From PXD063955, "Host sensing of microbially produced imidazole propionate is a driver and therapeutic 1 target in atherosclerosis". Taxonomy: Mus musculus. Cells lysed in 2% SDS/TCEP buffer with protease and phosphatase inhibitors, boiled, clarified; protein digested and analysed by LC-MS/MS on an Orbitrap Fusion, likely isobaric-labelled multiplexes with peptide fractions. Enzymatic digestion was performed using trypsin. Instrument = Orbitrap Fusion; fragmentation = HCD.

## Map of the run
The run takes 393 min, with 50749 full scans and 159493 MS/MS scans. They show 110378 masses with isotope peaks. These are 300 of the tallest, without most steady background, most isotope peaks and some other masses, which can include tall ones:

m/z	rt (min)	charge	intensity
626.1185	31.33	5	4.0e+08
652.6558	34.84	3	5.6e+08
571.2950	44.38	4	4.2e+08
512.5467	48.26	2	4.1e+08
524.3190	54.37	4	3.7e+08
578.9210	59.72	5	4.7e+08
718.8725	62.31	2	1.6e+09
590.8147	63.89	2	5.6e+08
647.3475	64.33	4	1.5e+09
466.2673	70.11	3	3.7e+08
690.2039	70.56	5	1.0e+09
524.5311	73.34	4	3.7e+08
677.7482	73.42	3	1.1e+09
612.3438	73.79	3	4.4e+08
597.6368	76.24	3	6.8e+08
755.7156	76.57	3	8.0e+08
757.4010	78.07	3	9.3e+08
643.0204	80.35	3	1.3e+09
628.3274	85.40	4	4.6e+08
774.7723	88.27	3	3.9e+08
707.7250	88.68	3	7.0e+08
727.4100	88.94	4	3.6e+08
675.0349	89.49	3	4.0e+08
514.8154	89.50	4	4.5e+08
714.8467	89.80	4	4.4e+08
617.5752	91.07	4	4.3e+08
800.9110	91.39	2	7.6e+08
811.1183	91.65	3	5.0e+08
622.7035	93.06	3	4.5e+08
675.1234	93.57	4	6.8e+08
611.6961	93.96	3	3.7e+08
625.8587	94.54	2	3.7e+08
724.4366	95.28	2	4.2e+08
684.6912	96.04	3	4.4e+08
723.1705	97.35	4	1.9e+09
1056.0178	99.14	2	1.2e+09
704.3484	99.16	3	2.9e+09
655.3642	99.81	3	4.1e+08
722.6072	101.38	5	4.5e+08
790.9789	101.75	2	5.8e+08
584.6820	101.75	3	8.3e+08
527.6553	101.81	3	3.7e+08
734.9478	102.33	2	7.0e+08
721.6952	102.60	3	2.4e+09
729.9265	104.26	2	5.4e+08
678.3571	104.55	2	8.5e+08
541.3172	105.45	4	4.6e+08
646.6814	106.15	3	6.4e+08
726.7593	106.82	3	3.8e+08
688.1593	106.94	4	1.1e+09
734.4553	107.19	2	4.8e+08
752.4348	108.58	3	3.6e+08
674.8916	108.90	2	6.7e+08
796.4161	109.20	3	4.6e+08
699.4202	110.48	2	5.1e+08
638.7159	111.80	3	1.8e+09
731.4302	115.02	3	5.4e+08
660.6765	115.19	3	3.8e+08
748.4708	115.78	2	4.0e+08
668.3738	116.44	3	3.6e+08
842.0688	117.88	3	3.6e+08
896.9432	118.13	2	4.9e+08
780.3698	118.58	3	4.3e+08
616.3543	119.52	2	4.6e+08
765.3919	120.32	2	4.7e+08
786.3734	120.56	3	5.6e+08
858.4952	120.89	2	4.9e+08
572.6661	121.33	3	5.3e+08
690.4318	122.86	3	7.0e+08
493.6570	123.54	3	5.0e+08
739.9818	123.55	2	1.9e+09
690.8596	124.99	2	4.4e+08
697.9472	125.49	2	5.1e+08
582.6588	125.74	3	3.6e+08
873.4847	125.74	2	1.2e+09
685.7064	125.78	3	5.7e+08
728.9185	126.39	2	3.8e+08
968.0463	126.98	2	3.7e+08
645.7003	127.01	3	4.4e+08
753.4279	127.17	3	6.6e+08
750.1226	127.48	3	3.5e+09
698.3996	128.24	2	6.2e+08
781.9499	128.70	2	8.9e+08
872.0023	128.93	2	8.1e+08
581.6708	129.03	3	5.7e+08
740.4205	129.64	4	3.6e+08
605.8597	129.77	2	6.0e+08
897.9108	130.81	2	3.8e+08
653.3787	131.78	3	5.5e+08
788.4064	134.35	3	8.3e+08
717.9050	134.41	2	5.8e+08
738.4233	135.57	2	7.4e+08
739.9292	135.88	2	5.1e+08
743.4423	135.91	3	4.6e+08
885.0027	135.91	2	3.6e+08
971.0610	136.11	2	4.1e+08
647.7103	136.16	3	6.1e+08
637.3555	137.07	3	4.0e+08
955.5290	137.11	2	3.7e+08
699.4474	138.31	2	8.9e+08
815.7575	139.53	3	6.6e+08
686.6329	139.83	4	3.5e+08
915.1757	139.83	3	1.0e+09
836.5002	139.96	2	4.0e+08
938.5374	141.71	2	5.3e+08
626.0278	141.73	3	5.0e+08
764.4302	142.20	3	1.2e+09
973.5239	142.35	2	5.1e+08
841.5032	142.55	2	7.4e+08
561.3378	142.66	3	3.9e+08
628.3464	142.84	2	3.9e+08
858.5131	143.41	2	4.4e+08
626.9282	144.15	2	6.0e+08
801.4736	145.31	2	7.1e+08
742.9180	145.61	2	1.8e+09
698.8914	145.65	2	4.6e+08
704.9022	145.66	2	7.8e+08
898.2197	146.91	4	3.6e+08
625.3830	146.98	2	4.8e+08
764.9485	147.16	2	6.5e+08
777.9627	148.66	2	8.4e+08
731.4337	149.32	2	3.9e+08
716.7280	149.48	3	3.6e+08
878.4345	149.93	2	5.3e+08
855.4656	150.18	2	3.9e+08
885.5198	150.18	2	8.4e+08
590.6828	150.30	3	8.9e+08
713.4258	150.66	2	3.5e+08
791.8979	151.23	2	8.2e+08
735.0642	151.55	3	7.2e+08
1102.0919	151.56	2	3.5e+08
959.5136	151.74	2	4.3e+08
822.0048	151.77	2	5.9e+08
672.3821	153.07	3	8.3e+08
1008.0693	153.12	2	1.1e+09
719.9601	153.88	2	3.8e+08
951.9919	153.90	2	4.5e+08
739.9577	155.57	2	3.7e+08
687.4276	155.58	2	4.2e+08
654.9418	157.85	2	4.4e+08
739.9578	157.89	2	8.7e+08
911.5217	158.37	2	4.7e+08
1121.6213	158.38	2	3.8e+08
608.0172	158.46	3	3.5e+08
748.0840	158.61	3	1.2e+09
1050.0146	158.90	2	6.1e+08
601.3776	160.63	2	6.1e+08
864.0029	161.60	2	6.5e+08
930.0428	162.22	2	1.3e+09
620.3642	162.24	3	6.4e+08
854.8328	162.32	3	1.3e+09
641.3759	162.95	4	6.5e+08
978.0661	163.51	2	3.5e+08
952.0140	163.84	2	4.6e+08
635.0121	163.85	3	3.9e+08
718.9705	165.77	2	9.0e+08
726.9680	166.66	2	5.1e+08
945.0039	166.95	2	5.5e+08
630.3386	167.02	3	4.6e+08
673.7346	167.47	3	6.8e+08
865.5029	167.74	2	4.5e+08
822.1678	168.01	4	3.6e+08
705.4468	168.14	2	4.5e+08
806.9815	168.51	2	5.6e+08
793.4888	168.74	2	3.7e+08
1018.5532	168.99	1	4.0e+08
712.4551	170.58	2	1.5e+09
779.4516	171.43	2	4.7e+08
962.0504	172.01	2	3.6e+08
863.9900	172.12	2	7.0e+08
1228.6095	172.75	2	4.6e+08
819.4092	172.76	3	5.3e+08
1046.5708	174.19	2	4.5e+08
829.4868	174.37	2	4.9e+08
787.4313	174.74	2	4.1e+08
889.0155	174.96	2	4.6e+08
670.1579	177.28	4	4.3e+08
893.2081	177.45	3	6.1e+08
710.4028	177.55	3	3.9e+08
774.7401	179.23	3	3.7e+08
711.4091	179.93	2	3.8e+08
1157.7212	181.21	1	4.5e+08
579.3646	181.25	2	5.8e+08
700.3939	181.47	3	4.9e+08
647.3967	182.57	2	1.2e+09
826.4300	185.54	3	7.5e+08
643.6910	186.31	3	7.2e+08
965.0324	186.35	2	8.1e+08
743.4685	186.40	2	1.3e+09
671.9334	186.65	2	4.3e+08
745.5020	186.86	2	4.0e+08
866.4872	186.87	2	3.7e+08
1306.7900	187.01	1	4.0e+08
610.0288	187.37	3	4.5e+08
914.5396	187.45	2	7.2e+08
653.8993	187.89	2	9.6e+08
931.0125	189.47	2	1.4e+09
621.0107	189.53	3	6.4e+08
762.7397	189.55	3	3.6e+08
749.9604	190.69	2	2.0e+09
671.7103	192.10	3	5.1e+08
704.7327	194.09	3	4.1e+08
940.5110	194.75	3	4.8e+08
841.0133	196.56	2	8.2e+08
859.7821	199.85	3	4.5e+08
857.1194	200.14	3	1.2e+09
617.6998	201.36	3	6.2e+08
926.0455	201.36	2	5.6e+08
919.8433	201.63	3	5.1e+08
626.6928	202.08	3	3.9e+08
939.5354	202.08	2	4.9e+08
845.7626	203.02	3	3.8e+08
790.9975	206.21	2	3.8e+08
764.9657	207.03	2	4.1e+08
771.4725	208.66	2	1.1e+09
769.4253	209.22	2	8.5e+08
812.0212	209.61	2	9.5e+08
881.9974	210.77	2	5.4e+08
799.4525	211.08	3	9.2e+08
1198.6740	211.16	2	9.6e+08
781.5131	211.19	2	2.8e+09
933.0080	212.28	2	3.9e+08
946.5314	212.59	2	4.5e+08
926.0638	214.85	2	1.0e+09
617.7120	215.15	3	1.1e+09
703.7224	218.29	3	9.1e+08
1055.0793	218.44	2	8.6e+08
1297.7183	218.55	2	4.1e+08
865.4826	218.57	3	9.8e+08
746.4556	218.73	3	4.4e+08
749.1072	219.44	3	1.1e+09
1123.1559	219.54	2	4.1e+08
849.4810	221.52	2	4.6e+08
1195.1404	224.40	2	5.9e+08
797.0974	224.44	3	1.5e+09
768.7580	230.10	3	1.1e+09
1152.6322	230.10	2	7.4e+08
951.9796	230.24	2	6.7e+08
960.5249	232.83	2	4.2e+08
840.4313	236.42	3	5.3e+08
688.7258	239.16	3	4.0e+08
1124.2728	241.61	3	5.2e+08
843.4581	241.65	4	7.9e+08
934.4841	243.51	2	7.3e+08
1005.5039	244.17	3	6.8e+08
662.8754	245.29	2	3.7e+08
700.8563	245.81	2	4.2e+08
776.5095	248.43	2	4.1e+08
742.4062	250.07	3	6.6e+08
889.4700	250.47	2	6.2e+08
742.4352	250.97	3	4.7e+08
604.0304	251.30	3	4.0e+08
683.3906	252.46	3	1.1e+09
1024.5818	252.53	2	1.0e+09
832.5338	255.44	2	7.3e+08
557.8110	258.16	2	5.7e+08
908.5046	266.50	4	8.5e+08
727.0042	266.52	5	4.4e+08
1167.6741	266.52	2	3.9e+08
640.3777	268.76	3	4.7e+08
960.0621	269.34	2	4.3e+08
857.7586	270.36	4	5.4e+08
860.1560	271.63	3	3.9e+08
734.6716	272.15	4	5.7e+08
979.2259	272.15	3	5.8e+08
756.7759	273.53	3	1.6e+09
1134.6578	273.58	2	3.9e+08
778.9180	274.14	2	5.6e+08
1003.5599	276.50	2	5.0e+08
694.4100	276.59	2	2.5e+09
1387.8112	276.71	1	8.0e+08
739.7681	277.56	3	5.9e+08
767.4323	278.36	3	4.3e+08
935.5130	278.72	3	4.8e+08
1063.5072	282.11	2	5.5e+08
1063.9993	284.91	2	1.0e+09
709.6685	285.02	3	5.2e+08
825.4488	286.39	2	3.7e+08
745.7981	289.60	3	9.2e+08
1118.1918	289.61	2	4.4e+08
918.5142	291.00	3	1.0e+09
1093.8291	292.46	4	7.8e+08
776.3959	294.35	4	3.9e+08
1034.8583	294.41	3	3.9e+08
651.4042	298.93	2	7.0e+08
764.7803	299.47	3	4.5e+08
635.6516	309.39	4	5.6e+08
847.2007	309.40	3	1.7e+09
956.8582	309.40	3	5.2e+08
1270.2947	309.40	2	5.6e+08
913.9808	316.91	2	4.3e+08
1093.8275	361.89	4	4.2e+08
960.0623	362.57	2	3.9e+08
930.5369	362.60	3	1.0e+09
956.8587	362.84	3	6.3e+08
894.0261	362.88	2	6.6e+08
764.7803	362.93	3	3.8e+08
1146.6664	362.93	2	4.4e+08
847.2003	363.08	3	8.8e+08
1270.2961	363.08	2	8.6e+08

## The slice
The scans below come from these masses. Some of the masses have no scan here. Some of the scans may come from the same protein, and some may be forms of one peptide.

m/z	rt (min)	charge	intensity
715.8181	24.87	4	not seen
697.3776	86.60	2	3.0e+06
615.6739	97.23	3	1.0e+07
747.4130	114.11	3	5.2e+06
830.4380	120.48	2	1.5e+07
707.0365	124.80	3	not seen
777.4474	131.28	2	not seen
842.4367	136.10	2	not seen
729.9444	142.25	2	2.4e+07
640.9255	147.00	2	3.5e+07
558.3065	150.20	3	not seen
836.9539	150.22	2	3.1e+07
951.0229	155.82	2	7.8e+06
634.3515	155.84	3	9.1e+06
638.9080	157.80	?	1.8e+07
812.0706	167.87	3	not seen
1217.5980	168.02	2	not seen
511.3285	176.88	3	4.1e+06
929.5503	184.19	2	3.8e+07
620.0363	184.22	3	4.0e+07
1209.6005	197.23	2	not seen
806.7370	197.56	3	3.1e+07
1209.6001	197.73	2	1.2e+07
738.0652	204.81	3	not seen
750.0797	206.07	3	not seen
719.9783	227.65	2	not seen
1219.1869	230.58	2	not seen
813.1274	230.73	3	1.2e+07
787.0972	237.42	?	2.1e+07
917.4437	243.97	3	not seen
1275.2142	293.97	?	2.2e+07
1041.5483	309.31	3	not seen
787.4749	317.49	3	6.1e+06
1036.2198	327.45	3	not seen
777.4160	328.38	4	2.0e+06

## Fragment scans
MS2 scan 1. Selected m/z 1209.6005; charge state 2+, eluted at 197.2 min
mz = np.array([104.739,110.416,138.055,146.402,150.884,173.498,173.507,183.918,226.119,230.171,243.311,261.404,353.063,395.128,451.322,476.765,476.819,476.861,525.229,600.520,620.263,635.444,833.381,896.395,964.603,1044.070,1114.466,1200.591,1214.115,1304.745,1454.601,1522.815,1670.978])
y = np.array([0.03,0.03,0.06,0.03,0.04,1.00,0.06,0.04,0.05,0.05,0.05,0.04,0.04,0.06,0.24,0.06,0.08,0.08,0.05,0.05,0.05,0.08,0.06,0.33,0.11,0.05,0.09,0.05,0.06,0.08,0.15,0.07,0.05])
Annotation: 451.322 y1, 525.229 int. PQPDS, 635.444 y3, 896.395 b7, 964.603 y6, 1114.466 b9, 1200.591 precursor-H2O²⁺, 1304.745 y9, 1454.601 b12, 1522.815 y11
Proposed sequence: [+42.0106]-MERPQPDSMPQDLSEALK[+304.2071], probability 0.90

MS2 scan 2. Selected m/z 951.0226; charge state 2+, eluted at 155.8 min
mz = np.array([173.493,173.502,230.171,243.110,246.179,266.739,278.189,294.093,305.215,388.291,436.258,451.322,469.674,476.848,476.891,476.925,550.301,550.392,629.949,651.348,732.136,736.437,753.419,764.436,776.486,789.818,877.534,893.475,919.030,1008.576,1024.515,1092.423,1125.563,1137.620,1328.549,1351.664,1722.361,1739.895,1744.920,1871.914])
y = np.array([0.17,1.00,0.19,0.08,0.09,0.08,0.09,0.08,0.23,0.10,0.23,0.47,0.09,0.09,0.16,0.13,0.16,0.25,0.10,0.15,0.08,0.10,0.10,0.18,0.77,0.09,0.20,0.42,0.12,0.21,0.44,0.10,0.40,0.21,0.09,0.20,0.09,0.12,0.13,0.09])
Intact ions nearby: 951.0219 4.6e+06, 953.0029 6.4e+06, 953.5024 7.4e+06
Annotation: 305.215 cleaved tag, 436.258 b1, 451.322 y1, 550.301 b2, 550.392 y2, 651.348 b3, 736.437 a4, 764.436 b4, 776.486 y4, 877.534 y5, 893.475 b5, 1008.576 y6, 1024.515 b6, 1125.563 b7, 1137.620 y7, 1351.664 b9
Proposed sequence: [+304.2071]-MNTLEMTPEVK[+304.2071], probability 0.99

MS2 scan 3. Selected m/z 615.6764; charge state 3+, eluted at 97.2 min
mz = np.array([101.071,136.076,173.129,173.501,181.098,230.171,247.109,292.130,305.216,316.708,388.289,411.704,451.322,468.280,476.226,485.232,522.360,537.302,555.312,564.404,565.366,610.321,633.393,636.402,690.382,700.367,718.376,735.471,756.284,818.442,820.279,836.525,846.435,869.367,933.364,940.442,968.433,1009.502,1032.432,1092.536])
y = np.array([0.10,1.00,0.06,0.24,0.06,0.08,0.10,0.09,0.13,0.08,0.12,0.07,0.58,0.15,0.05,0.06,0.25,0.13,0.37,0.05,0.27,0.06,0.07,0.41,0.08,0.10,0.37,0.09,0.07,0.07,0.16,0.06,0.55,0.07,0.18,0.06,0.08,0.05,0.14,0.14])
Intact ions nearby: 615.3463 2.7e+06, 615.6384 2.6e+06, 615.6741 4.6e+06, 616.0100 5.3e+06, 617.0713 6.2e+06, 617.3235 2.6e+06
Annotation: 101.071 Imm-Q, 136.076 Imm-Y, 292.130 int. YQ, 305.216 cleaved tag, 451.322 y1, 468.280 b1, 537.302 b2-H2O, 555.312 b2, 565.366 y2, 636.402 y3, 690.382 a3, 700.367 b3-H2O, 718.376 b3, 735.471 y4, 818.442 a4, 836.525 y5, 846.435 b4, 1009.502 b5, 1092.536 b6-H2O
Proposed sequence: [+304.2071]-YSYQYTVANK[+304.2071], probability 0.90

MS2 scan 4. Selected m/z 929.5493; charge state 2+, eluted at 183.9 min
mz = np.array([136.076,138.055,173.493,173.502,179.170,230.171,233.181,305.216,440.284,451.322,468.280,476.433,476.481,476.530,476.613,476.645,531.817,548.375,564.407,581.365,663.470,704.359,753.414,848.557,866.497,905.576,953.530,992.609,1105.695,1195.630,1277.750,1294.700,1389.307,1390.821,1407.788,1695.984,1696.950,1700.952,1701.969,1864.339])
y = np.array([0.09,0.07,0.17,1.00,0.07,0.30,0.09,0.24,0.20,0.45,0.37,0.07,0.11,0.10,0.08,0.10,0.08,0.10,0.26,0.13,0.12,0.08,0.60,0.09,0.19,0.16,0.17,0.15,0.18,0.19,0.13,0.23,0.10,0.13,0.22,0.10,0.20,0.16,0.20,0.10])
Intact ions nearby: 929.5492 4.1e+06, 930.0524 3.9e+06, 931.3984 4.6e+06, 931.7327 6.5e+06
Annotation: 136.076 Imm-Y, 305.216 cleaved tag, 440.284 a1, 451.322 y1, 468.280 b1, 564.407 y2, 581.365 b2, 663.470 y3, 753.414 b4, 848.557 y5, 866.497 b5, 905.576 y6, 953.530 b6, 992.609 y7, 1105.695 y8, 1195.630 b9, 1277.750 y10, 1294.700 b10, 1390.821 y11, 1407.788 b11
Proposed sequence: [+304.2071]-YLGDLSGGQVLK[+304.2071], probability 0.99

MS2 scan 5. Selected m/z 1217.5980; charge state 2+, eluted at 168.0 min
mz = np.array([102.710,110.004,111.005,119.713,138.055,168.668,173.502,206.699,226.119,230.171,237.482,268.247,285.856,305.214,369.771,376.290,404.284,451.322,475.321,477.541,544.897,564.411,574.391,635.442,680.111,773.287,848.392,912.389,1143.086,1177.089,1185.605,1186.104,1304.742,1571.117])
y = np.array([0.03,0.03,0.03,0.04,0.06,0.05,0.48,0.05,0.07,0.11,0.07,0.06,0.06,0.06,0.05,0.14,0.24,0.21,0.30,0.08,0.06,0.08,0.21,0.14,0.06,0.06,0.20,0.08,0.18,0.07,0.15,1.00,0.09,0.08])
Relative to scan 1, this peptide measures about 15.99 Da heavier. The peaks in common include that scan's y1, y3 and y9. Moved by the same mass: scan 1's b7 to 912.389.
Annotation: 305.214 cleaved tag, 451.322 y1, 564.411 y2, 635.442 y3, 848.392 b7-CH4SO, 912.389 b7, 1185.605 precursor-CH4SO²⁺, 1304.742 y9
Proposed sequence: [+42.0106]-M[+15.9949]ERPQPDSMPQDLSEALK[+304.2071], probability 0.85; alternatively [+42.0106]-MERPQPDSM[+15.9949]PQDLSEALK[+304.2071], probability 0.05

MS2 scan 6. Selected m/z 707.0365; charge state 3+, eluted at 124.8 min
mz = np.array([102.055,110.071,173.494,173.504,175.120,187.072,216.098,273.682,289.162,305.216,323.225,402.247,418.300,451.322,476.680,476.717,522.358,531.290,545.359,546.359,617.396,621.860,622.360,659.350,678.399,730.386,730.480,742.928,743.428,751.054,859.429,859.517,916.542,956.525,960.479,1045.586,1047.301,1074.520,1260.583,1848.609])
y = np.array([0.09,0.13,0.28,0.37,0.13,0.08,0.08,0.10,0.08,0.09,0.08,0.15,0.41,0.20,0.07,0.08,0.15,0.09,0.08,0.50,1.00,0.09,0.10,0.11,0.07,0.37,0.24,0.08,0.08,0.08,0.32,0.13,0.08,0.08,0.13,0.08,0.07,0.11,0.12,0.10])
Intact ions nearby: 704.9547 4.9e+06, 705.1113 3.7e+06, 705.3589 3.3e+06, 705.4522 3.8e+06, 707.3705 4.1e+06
Annotation: 102.055 Imm-E, 175.120 y1, 187.072 int. EG, 216.098 int. NT, 289.162 y2, 305.216 cleaved tag, 402.247 y3, 418.300 b1, 531.290 y4, 546.359 b2, 617.396 b3, 659.350 y5, 730.386 y6, 730.480 b4, 859.429 y7, 859.517 b5, 916.542 b6, 960.479 y8, 1045.586 b7, 1074.520 y9, 1260.583 y11
Proposed sequence: [+304.2071]-LQALEGENTEAQELNR, probability 0.99

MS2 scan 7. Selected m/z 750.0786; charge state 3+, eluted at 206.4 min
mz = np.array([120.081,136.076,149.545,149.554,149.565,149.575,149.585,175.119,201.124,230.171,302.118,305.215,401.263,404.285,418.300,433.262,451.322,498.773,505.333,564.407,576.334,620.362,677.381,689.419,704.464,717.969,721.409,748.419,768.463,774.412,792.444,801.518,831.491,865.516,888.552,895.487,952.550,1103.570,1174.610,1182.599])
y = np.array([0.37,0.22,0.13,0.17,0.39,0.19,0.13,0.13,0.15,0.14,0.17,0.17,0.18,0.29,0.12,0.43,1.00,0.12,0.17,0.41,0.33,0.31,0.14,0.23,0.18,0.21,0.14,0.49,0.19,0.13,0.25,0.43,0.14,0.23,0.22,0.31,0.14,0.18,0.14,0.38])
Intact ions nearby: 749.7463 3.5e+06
Annotation: 175.119 y1, 305.215 cleaved tag, 576.334 b3, 689.419 b4, 774.412 y7, 1103.570 y10, 1174.610 y11
Proposed sequence: [+304.2071]-EAAIQGSLASLEAEQASIR, probability 0.90

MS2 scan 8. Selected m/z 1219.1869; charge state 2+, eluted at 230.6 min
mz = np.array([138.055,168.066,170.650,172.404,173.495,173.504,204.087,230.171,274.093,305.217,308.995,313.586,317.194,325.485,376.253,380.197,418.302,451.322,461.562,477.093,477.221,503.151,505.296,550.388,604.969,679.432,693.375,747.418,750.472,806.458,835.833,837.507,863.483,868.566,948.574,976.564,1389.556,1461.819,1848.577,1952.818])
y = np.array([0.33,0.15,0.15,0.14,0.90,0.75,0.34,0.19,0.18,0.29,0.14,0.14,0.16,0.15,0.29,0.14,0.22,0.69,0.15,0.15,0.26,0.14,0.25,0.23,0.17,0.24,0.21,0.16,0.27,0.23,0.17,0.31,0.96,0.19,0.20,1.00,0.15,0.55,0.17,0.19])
Annotation: 305.217 cleaved tag, 376.253 b1, 451.322 y1, 505.296 b2, 550.388 y2, 679.432 y3, 693.375 b4, 750.472 y4, 806.458 b5, 837.507 y5, 863.483 b6, 948.574 a7, 976.564 b7, 1461.819 y11
Proposed sequence: [+304.2071]-AETSLGIPSPTEISAEVK[+304.2071], probability 0.99

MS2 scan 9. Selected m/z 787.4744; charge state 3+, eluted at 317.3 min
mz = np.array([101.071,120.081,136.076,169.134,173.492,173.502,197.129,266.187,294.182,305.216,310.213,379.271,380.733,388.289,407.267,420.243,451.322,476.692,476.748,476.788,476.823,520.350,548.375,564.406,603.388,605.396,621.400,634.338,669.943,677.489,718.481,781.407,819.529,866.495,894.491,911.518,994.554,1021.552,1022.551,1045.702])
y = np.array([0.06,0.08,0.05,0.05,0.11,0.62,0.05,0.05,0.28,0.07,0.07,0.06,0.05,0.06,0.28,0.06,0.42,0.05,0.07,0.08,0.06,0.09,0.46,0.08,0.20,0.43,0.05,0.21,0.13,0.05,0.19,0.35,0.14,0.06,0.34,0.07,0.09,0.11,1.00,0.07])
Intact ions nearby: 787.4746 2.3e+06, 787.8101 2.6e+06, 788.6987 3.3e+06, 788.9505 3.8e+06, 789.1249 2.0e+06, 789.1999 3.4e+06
Annotation: 101.071 Imm-Q, 120.081 Imm-F, 169.134 int. PV-CO, 197.129 int. PV, 294.182 int. PPV, 305.216 cleaved tag, 310.213 int. PVL, 407.267 int. PPVL, 420.243 b1, 451.322 y1, 520.350 int. PPVLL, 548.375 y2, 605.396 y3, 621.400 int. PPVLLT, 634.338 b3, 669.943 y10²⁺, 718.481 y4, 781.407 b4, 819.529 y5, 866.495 a5, 894.491 b5, 994.554 a6, 1022.551 b6, 1045.702 y7
Proposed sequence: [+304.2071]-DVDFIQPPVLLTLGPK[+304.2071], probability 0.99

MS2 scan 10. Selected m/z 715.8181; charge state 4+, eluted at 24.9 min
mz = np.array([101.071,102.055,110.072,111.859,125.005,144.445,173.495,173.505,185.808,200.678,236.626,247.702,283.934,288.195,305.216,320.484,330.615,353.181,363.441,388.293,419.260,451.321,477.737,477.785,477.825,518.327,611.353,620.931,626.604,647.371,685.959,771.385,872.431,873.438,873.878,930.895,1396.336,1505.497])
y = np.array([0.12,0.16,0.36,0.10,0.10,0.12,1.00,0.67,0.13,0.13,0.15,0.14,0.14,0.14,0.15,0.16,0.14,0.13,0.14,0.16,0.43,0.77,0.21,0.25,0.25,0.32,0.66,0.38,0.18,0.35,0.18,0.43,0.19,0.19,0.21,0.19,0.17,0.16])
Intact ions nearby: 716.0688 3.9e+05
Annotation: 101.071 Imm-Q, 102.055 Imm-E, 110.072 Imm-H, 305.216 cleaved tag, 419.260 b1, 451.321 y1, 518.327 b2, 611.353 y2, 620.931 b13³⁺, 647.371 b3, 771.385 y3, 872.431 y4, 873.438 y4 iso1, 873.878 b12²⁺, 930.895 b13²⁺
Proposed sequence: [+304.2071]-NVEC[+57.0215]GEGHFC[+57.0215]HDNQTC[+57.0215]C[+57.0215]K[+304.2071], probability 0.99

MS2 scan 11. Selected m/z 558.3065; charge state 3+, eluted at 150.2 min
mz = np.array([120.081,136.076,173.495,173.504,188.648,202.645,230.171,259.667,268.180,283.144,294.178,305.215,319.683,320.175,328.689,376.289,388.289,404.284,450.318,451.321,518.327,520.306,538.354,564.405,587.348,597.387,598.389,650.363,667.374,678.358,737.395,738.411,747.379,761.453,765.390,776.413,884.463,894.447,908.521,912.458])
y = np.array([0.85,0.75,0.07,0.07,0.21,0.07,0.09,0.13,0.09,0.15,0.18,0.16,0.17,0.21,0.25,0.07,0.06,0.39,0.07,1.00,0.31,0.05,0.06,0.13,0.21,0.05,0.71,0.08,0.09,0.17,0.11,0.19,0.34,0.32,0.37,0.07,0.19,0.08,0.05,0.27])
Annotation: 120.081 Imm-F, 136.076 Imm-Y, 305.215 cleaved tag, 376.289 a1, 404.284 b1, 451.321 y1, 518.327 b2, 598.389 y2, 650.363 a3, 678.358 b3, 737.395 a4, 747.379 b4-H2O, 761.453 y3, 765.390 b4, 884.463 a5, 894.447 b5-H2O, 908.521 y4, 912.458 b5
Proposed sequence: [+304.2071]-VNC[+57.0215]SFYFK[+304.2071], probability 0.99

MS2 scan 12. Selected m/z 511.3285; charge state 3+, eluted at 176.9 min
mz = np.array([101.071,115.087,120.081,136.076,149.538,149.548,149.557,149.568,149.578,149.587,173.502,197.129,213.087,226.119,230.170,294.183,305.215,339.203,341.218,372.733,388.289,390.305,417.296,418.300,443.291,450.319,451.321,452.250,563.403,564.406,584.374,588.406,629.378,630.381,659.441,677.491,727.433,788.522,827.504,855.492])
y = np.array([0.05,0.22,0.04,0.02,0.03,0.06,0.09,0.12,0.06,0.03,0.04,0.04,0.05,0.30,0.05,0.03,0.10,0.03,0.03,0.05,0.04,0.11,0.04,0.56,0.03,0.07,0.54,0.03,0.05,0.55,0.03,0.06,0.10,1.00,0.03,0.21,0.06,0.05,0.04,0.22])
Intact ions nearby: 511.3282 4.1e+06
Annotation: 101.071 Imm-Q, 213.087 int. PD, 226.119 int. PQ, 305.215 cleaved tag, 339.203 int. PQI, 390.305 a1, 418.300 b1, 443.291 y5-NH3²⁺, 451.321 y1, 564.406 y2, 630.381 b3, 677.491 y3, 727.433 b4, 788.522 y4-NH3, 855.492 b5
Proposed sequence: [+304.2071]-LPDPQILK[+304.2071], probability 0.90

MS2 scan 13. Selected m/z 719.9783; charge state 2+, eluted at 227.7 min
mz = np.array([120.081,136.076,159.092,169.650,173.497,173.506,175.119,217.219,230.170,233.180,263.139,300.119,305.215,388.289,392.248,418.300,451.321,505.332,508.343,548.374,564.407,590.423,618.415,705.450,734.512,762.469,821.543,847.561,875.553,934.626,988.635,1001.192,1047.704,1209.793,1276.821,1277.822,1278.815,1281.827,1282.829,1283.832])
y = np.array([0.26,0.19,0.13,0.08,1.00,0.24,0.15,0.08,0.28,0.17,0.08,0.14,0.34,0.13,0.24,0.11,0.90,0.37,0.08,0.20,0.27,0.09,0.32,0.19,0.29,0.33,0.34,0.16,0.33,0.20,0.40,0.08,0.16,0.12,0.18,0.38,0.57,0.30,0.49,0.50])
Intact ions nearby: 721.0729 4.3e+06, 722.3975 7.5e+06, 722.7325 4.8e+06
Annotation: 305.215 cleaved tag, 392.248 b1, 451.321 y1, 505.332 b2, 564.407 y2, 590.423 a3, 618.415 b3, 705.450 b4, 734.512 y4, 762.469 b5, 821.543 y5, 847.561 a6, 875.553 b6, 934.626 y6, 988.635 b7, 1047.704 y7
Proposed sequence: [+304.2071]-SLLSGLLK[+304.2071], probability 0.95

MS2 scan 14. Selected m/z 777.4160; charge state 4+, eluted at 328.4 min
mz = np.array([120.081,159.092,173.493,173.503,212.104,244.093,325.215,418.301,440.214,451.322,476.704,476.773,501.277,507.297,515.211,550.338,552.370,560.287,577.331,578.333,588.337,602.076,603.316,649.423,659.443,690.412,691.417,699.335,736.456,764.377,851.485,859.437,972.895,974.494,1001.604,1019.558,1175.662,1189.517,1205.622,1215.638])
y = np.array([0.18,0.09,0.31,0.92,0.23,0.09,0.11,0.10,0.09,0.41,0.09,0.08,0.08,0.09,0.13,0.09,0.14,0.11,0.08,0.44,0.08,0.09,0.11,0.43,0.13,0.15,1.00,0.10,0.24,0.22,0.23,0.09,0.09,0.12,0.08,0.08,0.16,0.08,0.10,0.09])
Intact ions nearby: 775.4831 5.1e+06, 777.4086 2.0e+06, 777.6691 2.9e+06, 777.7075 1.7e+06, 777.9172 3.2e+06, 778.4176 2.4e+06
Annotation: 120.081 Imm-F, 212.104 int. PN, 244.093 int. GEG, 325.215 y3²⁺, 440.214 int. PNID, 451.322 y1, 507.297 b2, 515.211 int. PSSGEG, 550.338 a3, 552.370 y2, 578.333 b3, 588.337 y8²⁺, 649.423 y3, 691.417 b4, 736.456 y4, 851.485 y5, 1019.558 b8, 1175.662 y8, 1205.622 b10
Proposed sequence: [+304.2071]-AMALPSSGEGLAFFTFPNIDSPTK[+304.2071], probability 0.90

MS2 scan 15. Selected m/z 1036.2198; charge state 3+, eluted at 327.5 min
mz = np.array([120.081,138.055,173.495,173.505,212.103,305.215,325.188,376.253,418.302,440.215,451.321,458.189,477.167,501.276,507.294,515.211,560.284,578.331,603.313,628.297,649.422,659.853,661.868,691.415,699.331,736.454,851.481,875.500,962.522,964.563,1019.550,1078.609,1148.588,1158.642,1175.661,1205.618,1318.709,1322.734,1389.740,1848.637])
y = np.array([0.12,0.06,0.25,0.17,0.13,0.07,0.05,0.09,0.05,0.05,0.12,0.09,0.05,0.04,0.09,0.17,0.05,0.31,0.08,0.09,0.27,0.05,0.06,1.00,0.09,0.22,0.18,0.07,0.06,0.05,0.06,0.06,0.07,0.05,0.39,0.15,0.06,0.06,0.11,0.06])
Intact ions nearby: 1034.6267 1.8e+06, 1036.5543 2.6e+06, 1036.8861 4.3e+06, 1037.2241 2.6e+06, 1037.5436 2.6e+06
The same neutral mass as scan 14, at another charge. Shared peaks include that scan's b4, b8, b10, y1, y3, y4, y5 and y8.
Annotation: 120.081 Imm-F, 212.103 int. PN, 305.215 cleaved tag, 325.188 int. PNI, 376.253 b1, 440.215 int. PNID, 451.321 y1, 458.189 int. PSSGE, 507.294 b2, 515.211 int. PSSGEG, 578.331 b3, 649.422 y3, 661.868 y9²⁺, 691.415 b4, 736.454 y4, 851.481 y5, 875.500 b6, 964.563 y6, 1019.550 b8, 1078.609 y7, 1148.588 b9, 1158.642 y8-NH3, 1175.661 y8, 1205.618 b10, 1318.709 b11, 1322.734 y9, 1389.740 b12
Proposed sequence: [+304.2071]-AMALPSSGEGLAFFTFPNIDSPTK[+304.2071], probability 0.99

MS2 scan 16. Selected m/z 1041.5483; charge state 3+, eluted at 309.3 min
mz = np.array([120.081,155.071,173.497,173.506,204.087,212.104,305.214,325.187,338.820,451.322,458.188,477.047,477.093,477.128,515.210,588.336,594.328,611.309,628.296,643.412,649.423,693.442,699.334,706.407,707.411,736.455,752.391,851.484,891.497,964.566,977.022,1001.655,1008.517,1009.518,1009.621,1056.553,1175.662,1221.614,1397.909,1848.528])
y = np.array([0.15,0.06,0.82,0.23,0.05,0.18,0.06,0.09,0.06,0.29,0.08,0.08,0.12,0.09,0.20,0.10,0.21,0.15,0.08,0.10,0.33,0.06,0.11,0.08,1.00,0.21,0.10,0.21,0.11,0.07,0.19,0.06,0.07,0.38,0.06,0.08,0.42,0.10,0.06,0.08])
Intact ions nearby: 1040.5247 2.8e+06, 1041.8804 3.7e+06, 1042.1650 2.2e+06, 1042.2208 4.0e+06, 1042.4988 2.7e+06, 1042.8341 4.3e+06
Relative to scan 15, the neutral mass is about 15.99 Da heavier. Shared peaks include scan 15's y1, y3, y4, y5, y6 and y8. Shifted by that mass: scan 15's b3 to 594.328, b4 to 707.411, b6 to 891.497, b10 to 1221.614.
Annotation: 120.081 Imm-F, 212.104 int. PN, 305.214 cleaved tag, 325.187 int. PNI, 451.322 y1, 458.188 int. PSSGE, 515.210 int. PSSGEG, 588.336 y8²⁺, 594.328 b3, 643.412 b4-CH4SO, 649.423 y3, 707.411 b4, 736.455 y4, 851.484 y5, 891.497 b6, 964.566 y6, 1175.662 y8, 1221.614 b10
Proposed sequence: [+304.2071]-AM[+15.9949]ALPSSGEGLAFFTFPNIDSPTK[+304.2071], probability 0.90

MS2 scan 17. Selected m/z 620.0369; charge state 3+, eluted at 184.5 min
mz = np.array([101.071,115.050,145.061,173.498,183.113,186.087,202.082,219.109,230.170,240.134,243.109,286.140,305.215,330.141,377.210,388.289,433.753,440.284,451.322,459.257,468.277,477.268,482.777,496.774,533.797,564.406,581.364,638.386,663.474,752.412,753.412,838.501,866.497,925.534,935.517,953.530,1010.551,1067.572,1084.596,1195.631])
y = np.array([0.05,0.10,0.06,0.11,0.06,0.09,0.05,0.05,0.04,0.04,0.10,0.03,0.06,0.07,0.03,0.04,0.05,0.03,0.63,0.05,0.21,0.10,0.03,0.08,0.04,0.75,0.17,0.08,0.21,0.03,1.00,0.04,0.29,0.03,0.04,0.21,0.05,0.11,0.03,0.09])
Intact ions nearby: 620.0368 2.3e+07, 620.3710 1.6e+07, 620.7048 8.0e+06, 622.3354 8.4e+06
The same neutral mass as scan 4, in a different charge state. Recurring here: that scan's b2, b4, b5, b6, b9, y1, y2 and y3.
Annotation: 101.071 Imm-Q, 115.050 int. GG, 145.061 int. SG, 186.087 int. GQ, 202.082 int. SGG, 243.109 int. GGQ, 286.140 int. LGD, 305.215 cleaved tag, 330.141 int. SGGQ, 440.284 a1, 451.322 y1, 468.277 b1, 564.406 y2, 581.364 b2, 638.386 b3, 663.474 y3, 753.412 b4, 838.501 a5, 866.497 b5, 925.534 a6, 935.517 b6-H2O, 953.530 b6, 1010.551 b7, 1067.572 b8, 1195.631 b9
Proposed sequence: [+304.2071]-YLGDLSGGQVLK[+304.2071], probability 0.99

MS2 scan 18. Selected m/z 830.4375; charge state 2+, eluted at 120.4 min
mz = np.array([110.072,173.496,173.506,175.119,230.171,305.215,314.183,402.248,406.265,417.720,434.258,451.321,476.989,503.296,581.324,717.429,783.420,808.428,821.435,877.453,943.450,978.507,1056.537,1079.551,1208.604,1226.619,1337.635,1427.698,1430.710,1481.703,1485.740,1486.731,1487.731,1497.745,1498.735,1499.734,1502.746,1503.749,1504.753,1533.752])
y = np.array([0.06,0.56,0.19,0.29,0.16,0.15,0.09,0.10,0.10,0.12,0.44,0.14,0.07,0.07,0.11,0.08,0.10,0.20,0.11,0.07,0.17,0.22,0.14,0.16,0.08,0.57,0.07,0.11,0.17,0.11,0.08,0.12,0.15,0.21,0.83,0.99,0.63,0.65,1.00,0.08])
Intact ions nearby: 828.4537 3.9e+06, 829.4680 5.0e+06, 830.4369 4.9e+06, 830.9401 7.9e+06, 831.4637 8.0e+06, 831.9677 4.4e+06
Annotation: 175.119 y1, 305.215 cleaved tag, 314.183 y3-NH3, 402.248 y4, 406.265 a1, 434.258 b1, 503.296 y5, 581.324 b2, 717.429 y7, 783.420 b4, 821.435 precursor-H2O²⁺, 877.453 y8, 943.450 b5, 978.507 y9, 1056.537 b6, 1079.551 y10, 1208.604 y11-H2O, 1226.619 y11, 1485.740 b11, 1486.731 b11 iso1, 1487.731 b11 iso2
Proposed sequence: [+304.2071]-EFTTC[+57.0215]LTTAGVR, probability 0.99

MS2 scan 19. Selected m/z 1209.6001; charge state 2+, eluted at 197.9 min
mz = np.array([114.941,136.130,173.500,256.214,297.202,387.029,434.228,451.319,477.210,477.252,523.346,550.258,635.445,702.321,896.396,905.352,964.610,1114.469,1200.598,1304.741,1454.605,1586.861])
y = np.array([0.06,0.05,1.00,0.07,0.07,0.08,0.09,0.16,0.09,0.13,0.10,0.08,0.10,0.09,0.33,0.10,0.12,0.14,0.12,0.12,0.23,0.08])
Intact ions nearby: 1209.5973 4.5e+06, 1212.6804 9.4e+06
Same precursor as scan 1. The peaks in common include scan 1's b7, b9, b12, y1, y3, y6 and y9.
Annotation: 451.319 y1, 635.445 y3, 896.396 b7, 964.610 y6, 1114.469 b9, 1200.598 precursor-H2O²⁺, 1304.741 y9, 1454.605 b12
Proposed sequence: [+42.0106]-MERPQPDSMPQDLSEALK[+304.2071], probability 0.90

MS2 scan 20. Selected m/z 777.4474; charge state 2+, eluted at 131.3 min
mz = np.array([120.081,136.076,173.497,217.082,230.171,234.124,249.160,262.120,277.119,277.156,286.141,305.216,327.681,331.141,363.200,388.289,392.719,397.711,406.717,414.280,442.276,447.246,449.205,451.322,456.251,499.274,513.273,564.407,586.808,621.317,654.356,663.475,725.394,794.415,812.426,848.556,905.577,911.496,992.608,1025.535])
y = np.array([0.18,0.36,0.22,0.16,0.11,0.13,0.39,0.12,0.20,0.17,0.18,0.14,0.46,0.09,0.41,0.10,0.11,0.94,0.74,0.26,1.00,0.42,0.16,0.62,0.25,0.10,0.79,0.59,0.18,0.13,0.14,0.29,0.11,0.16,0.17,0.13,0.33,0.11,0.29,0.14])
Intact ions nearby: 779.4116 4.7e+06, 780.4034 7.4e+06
Relative to scan 4, the neutral mass is about 304.20 Da lighter. Shared peaks include that scan's y1, y2, y3, y5, y6 and y7. Moved by the same mass: scan 4's b2 to 277.156, b4 to 449.205.
Annotation: 136.076 Imm-Y, 249.160 a2, 277.156 b2, 286.141 int. LGD, 305.216 cleaved tag, 449.205 b4, 451.322 y1, 564.407 y2, 663.475 y3, 848.556 y5, 905.577 y6, 992.608 y7
Proposed sequence: YLGDLSGGQVLK[+304.2071], probability 0.99

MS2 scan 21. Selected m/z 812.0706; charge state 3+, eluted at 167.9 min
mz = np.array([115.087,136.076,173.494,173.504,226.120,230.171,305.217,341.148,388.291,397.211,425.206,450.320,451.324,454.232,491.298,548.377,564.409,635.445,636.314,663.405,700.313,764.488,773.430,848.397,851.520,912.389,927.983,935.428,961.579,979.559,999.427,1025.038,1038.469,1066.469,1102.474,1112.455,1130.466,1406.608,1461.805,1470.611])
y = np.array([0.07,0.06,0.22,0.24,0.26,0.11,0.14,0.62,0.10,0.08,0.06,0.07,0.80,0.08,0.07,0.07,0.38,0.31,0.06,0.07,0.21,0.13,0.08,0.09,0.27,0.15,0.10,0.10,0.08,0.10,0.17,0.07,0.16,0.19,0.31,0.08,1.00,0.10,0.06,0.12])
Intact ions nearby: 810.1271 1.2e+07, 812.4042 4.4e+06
Same neutral mass as scan 5, at another charge and at about the same time. The peaks in common include scan 5's b7, y1, y2 and y3.
Annotation: 226.120 int. PQ, 305.217 cleaved tag, 341.148 int. QPD, 451.324 y1, 454.232 int. PQDL, 564.409 y2, 635.445 y3, 636.314 b5-CH4SO, 700.313 b5, 764.488 y4, 848.397 b7-CH4SO, 851.520 y5, 912.389 b7, 935.428 b8-CH4SO, 999.427 b8, 1066.469 b9-CH4SO, 1102.474 a9, 1112.455 b9-H2O, 1130.466 b9, 1406.608 b12-CH4SO, 1470.611 b12
Proposed sequence: [+42.0106]-M[+15.9949]ERPQPDSMPQDLSEALK[+304.2071], probability 0.99

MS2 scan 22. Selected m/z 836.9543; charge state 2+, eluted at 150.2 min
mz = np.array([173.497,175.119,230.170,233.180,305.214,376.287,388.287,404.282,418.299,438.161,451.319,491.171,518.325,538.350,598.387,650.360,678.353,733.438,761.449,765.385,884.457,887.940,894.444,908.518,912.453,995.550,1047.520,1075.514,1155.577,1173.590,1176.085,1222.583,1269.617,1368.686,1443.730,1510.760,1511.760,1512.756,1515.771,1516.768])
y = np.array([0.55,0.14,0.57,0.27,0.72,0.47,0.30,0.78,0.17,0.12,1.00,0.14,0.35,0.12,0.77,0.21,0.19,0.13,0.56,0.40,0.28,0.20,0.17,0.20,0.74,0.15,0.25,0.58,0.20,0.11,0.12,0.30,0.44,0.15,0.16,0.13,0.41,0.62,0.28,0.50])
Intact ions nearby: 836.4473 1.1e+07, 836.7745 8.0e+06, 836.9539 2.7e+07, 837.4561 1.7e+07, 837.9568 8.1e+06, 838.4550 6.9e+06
The same neutral mass as scan 11, in a different charge state and at about the same time. Recurring here: that scan's b2, b3, b4, b5, y1, y2, y3 and y4.
Annotation: 305.214 cleaved tag, 376.287 a1, 404.282 b1, 451.319 y1, 518.325 b2, 598.387 y2, 650.360 a3, 678.353 b3, 761.449 y3, 765.385 b4, 884.457 a5, 894.444 b5-H2O, 908.518 y4, 912.453 b5, 995.550 y5, 1047.520 a6, 1075.514 b6, 1155.577 y6, 1222.583 b7, 1269.617 y7
Proposed sequence: [+304.2071]-VNC[+57.0215]SFYFK[+304.2071], probability 0.99

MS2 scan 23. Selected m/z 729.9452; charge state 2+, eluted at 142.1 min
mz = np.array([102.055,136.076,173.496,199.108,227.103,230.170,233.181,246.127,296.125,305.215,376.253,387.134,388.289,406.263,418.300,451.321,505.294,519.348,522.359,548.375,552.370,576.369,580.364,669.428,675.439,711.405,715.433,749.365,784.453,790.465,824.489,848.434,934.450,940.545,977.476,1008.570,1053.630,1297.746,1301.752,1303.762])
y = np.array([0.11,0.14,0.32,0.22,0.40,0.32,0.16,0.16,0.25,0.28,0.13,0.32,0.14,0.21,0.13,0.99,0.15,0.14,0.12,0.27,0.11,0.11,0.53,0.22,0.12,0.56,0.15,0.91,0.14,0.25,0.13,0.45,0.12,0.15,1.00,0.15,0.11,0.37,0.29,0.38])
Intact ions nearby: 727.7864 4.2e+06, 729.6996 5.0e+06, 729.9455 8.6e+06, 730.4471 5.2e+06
Annotation: 305.215 cleaved tag, 406.263 b1, 451.321 y1, 519.348 b2, 522.359 y2, 548.375 a3, 576.369 b3, 669.428 y3, 675.439 b4, 784.453 y4, 790.465 b5, 940.545 y6, 1008.570 b7, 1053.630 y7
Proposed sequence: [+304.2071]-TIGVDFAK[+304.2071], probability 0.99

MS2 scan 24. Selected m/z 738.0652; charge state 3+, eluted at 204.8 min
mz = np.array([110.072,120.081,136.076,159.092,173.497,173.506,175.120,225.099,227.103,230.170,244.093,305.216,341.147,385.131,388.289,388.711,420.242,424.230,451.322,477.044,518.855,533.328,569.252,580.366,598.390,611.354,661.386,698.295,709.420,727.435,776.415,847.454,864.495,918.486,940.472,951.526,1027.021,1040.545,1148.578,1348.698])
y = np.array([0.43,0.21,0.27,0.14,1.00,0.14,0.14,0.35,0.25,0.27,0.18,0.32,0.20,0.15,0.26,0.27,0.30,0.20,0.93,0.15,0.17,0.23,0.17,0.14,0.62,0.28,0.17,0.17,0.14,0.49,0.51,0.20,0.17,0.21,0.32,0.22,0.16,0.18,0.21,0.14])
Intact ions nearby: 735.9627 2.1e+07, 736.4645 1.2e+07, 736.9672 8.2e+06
Annotation: 110.072 Imm-H, 120.081 Imm-F, 225.099 int. SH, 244.093 int. QD, 305.216 cleaved tag, 420.242 b1, 451.322 y1, 533.328 b2, 598.390 y2, 661.386 b3, 709.420 y3-H2O, 727.435 y3, 776.415 b4, 847.454 b5, 864.495 y4, 918.486 b6, 951.526 y5, 1148.578 b8, 1348.698 b10
Proposed sequence: [+304.2071]-DLQDAATELSHEFK[+304.2071], probability 0.99

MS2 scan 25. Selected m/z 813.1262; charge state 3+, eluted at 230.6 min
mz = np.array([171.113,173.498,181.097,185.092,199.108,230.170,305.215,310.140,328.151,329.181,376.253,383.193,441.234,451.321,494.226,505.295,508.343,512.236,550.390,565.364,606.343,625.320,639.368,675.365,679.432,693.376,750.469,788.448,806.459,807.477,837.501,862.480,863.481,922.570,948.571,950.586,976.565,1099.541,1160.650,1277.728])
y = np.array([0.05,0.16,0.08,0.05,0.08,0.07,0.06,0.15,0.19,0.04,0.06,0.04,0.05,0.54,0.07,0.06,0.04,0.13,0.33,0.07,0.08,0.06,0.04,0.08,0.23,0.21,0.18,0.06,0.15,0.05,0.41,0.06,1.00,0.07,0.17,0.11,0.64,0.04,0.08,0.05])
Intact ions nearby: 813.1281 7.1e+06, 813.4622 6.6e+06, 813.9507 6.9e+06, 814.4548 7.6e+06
The same neutral mass as scan 8, at another charge and at about the same time. Recurring here: that scan's b5, b6, b7, y1, y2, y3, y4 and y5.
Annotation: 171.113 int. LG, 181.097 int. PT-H2O, 185.092 int. PS, 199.108 int. PT, 305.215 cleaved tag, 310.140 int. PTE-H2O, 328.151 int. PTE, 376.253 b1, 383.193 int. PSPT, 441.234 int. PTEI, 451.321 y1, 505.295 b2, 512.236 int. PSPTE, 550.390 y2, 606.343 b3, 625.320 int. PSPTEI, 639.368 y9²⁺, 675.365 b4-H2O, 679.432 y3, 693.376 b4, 750.469 y4, 788.448 b5-H2O, 806.459 b5, 837.501 y5, 863.481 b6, 948.571 a7, 950.586 y6, 976.565 b7, 1160.650 b9, 1277.728 y9
Proposed sequence: [+304.2071]-AETSLGIPSPTEISAEVK[+304.2071], probability 0.99

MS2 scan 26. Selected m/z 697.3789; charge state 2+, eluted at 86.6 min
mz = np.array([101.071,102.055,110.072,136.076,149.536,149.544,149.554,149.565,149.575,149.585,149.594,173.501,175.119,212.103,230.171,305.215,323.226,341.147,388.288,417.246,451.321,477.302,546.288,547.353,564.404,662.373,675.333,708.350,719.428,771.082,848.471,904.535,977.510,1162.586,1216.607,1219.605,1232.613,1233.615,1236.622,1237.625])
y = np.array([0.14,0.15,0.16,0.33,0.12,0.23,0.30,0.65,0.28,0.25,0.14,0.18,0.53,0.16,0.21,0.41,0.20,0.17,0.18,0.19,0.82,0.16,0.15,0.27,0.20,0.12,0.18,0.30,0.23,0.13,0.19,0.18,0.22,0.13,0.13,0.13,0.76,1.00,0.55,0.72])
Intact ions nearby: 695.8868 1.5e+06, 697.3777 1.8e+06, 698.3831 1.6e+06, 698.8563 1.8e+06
Annotation: 102.055 Imm-E, 175.119 y1, 305.215 cleaved tag, 417.246 y3, 477.302 b2, 546.288 y4, 675.333 y5, 719.428 b4, 848.471 b5, 977.510 b6
Proposed sequence: [+304.2071]-TALEEEIER, probability 0.99

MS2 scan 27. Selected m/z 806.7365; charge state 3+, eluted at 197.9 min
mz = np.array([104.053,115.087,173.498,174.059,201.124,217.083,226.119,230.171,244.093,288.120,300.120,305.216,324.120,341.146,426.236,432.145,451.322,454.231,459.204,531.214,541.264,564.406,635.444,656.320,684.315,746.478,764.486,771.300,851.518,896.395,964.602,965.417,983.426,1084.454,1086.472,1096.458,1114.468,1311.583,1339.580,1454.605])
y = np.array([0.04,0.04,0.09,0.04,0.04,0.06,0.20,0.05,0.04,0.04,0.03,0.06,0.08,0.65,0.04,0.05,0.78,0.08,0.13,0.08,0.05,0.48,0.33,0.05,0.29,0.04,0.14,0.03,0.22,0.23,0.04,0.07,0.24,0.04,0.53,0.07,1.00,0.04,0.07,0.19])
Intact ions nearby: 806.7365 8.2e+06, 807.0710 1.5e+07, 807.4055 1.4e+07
Same neutral mass as scan 1, in a different charge state. Recurring here: scan 1's b7, b9, b12, y1, y3 and y6.
Annotation: 104.053 Imm-M, 174.059 b1, 201.124 int. LS, 217.083 int. SE, 226.119 int. PQ, 244.093 int. QD, 288.120 int. SEA, 300.120 int. PDS, 305.216 cleaved tag, 341.146 int. QPD, 451.322 y1, 454.231 int. PQDL, 459.204 b3, 541.264 int. PQDLS, 564.406 y2, 635.444 y3, 656.320 a5, 684.315 b5, 746.478 y4-H2O, 764.486 y4, 851.518 y5, 896.395 b7, 964.602 y6, 965.417 b8-H2O, 983.426 b8, 1086.472 a9, 1096.458 b9-H2O, 1114.468 b9, 1311.583 a11, 1339.580 b11, 1454.605 b12
Proposed sequence: [+42.0106]-MERPQPDSMPQDLSEALK[+304.2071], probability 0.99

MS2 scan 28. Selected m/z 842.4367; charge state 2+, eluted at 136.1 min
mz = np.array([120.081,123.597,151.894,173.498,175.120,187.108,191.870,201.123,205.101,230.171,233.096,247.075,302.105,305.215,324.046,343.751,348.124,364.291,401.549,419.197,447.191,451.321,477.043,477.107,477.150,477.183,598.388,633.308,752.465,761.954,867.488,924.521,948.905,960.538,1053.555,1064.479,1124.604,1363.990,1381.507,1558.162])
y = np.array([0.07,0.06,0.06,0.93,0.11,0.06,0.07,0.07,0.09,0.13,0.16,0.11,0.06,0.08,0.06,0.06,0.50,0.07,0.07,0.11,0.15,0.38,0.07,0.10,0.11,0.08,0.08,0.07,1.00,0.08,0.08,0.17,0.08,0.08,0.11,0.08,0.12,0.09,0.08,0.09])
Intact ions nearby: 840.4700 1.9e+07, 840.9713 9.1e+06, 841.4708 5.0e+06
Annotation: 120.081 Imm-F, 205.101 a2, 233.096 b2, 247.075 int. MD, 305.215 cleaved tag, 348.124 b3, 419.197 a4, 447.191 b4, 451.321 y1, 598.388 y2, 752.465 y4, 867.488 y5, 924.521 y6, 1053.555 y7, 1124.604 y8
Proposed sequence: TMDVIAEGDPGFK[+304.2071], probability 0.99

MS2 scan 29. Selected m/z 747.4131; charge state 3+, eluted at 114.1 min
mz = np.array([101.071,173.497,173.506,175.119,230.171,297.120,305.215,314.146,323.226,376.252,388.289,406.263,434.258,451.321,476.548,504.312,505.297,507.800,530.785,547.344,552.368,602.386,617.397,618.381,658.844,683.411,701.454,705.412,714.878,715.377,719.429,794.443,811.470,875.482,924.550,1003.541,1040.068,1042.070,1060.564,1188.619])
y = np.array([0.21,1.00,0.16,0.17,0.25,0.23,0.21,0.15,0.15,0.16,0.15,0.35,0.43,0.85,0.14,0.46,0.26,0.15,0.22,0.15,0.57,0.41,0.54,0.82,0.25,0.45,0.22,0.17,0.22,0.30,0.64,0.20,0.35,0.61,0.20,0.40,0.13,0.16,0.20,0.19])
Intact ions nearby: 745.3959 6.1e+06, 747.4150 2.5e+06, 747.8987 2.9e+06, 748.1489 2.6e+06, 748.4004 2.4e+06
Annotation: 101.071 Imm-Q, 305.215 cleaved tag, 314.146 int. QGQ, 376.252 b1, 451.321 y1, 504.312 b2, 552.368 y2, 617.397 b3, 683.411 y3, 794.443 y4-NH3, 811.470 y4, 875.482 b5, 924.550 y5, 1003.541 b6, 1060.564 b7, 1188.619 b8
Proposed sequence: [+304.2071]-AQLEEQGQQLQMTK[+304.2071], probability 0.99

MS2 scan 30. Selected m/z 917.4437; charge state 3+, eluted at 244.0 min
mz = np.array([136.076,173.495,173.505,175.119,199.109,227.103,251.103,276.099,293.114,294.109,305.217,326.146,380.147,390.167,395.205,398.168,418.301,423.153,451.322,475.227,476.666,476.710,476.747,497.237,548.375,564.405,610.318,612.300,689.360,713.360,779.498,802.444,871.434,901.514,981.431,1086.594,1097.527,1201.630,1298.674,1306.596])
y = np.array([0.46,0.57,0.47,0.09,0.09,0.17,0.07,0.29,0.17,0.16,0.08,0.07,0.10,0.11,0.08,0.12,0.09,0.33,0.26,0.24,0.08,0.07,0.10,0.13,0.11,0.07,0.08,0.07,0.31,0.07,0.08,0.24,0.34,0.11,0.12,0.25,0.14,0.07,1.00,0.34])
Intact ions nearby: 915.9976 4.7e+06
Annotation: 136.076 Imm-Y, 175.119 y1, 305.217 cleaved tag, 390.167 int. PEY, 395.205 y3, 713.360 b3, 871.434 b5, 981.431 y8, 1097.527 b7, 1306.596 y11
Proposed sequence: [+304.2071]-TFC[+57.0215]GTPEYLAPEVLEDNDYGR, probability 0.65

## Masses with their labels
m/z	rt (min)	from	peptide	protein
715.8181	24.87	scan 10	[+304.2071]-NVEC[+57.0215]GEGHFC[+57.0215]HDNQTC[+57.0215]C[+57.0215]K[+304.2071]	Grn
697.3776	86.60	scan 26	[+304.2071]-TALEEEIER	Hmox1
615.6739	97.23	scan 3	[+304.2071]-YSYQYTVANK[+304.2071]	Ergic1
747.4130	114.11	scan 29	[+304.2071]-AQLEEQGQQLQMTK[+304.2071]	Fyco1
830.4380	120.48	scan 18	[+304.2071]-EFTTC[+57.0215]LTTAGVR	Fam114a2
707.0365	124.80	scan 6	[+304.2071]-LQALEGENTEAQELNR	Fyco1
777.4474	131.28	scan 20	YLGDLSGGQVLK[+304.2071]	Hmox1
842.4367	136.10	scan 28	TMDVIAEGDPGFK[+304.2071]	Fam114a2
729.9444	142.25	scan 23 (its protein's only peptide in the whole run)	[+304.2071]-TIGVDFAK[+304.2071]	Rbm5 (rests on one peptide)
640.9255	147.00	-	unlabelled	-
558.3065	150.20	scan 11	[+304.2071]-VNC[+57.0215]SFYFK[+304.2071]	U2af1 (or a close relative)
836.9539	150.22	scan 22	[+304.2071]-VNC[+57.0215]SFYFK[+304.2071]	U2af1 (or a close relative)
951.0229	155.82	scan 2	[+304.2071]-MNTLEMTPEVK[+304.2071]	Hmox1
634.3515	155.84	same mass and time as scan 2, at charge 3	[+304.2071]-MNTLEMTPEVK[+304.2071]	Hmox1
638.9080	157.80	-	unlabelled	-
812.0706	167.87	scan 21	[+42.0106]-M[+15.9949]ERPQPDSMPQDLSEALK[+304.2071]	Hmox1
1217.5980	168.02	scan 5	[+42.0106]-M[+15.9949]ERPQPDSMPQDLSEALK[+304.2071] (site uncertain)	Hmox1
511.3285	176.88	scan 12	[+304.2071]-LPDPQILK[+304.2071]	Grn
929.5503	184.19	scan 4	[+304.2071]-YLGDLSGGQVLK[+304.2071]	Hmox1
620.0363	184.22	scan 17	[+304.2071]-YLGDLSGGQVLK[+304.2071]	Hmox1
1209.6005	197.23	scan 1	[+42.0106]-MERPQPDSMPQDLSEALK[+304.2071]	Hmox1
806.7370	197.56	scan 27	[+42.0106]-MERPQPDSMPQDLSEALK[+304.2071]	Hmox1
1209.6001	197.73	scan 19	[+42.0106]-MERPQPDSMPQDLSEALK[+304.2071]	Hmox1
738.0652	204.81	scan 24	[+304.2071]-DLQDAATELSHEFK[+304.2071]	Fyco1
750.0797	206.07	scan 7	[+304.2071]-EAAIQGSLASLEAEQASIR	Fyco1
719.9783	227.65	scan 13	[+304.2071]-SLLSGLLK[+304.2071]	Akt1
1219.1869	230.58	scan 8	[+304.2071]-AETSLGIPSPTEISAEVK[+304.2071]	Fam114a2
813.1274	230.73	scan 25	[+304.2071]-AETSLGIPSPTEISAEVK[+304.2071]	Fam114a2
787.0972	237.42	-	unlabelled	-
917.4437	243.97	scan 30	[+304.2071]-TFC[+57.0215]GTPEYLAPEVLEDNDYGR (uncertain)	Akt1 (or a close relative), if the peptide is right
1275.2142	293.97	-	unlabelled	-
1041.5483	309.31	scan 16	[+304.2071]-AM[+15.9949]ALPSSGEGLAFFTFPNIDSPTK[+304.2071]	Hmox1
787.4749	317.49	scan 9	[+304.2071]-DVDFIQPPVLLTLGPK[+304.2071]	Grn
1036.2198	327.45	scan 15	[+304.2071]-AMALPSSGEGLAFFTFPNIDSPTK[+304.2071]	Hmox1
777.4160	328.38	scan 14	[+304.2071]-AMALPSSGEGLAFFTFPNIDSPTK[+304.2071]	Hmox1

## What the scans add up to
- Scans 1, 2, 4, 5, 14, 15, 16, 17, 19, 20, 21, 26 and 27: 5 peptides of Heme oxygenase 1 (Hmox1, P14901). These scans cover residues 1-18, 59-67, 137-148, 154-177 and 186-196 of its 289 residues.
- Scans 6, 7, 24 and 29: 4 peptides of FYVE and coiled-coil domain-containing protein 1 (Fyco1, Q8VDC1). These scans cover residues 16-29, 398-413, 617-635 and 989-1002 of its 1437 residues.
- Scans 8, 18, 25 and 28: 3 peptides of Protein FAM114A2 (Fam114a2, Q8VE88). These scans cover residues 111-128, 180-192 and 430-441 of its 497 residues.
- Scans 9, 10 and 12: 3 peptides of Progranulin (Grn, P28798). These scans cover residues 352-359, 496-511 and 514-531 of its 589 residues.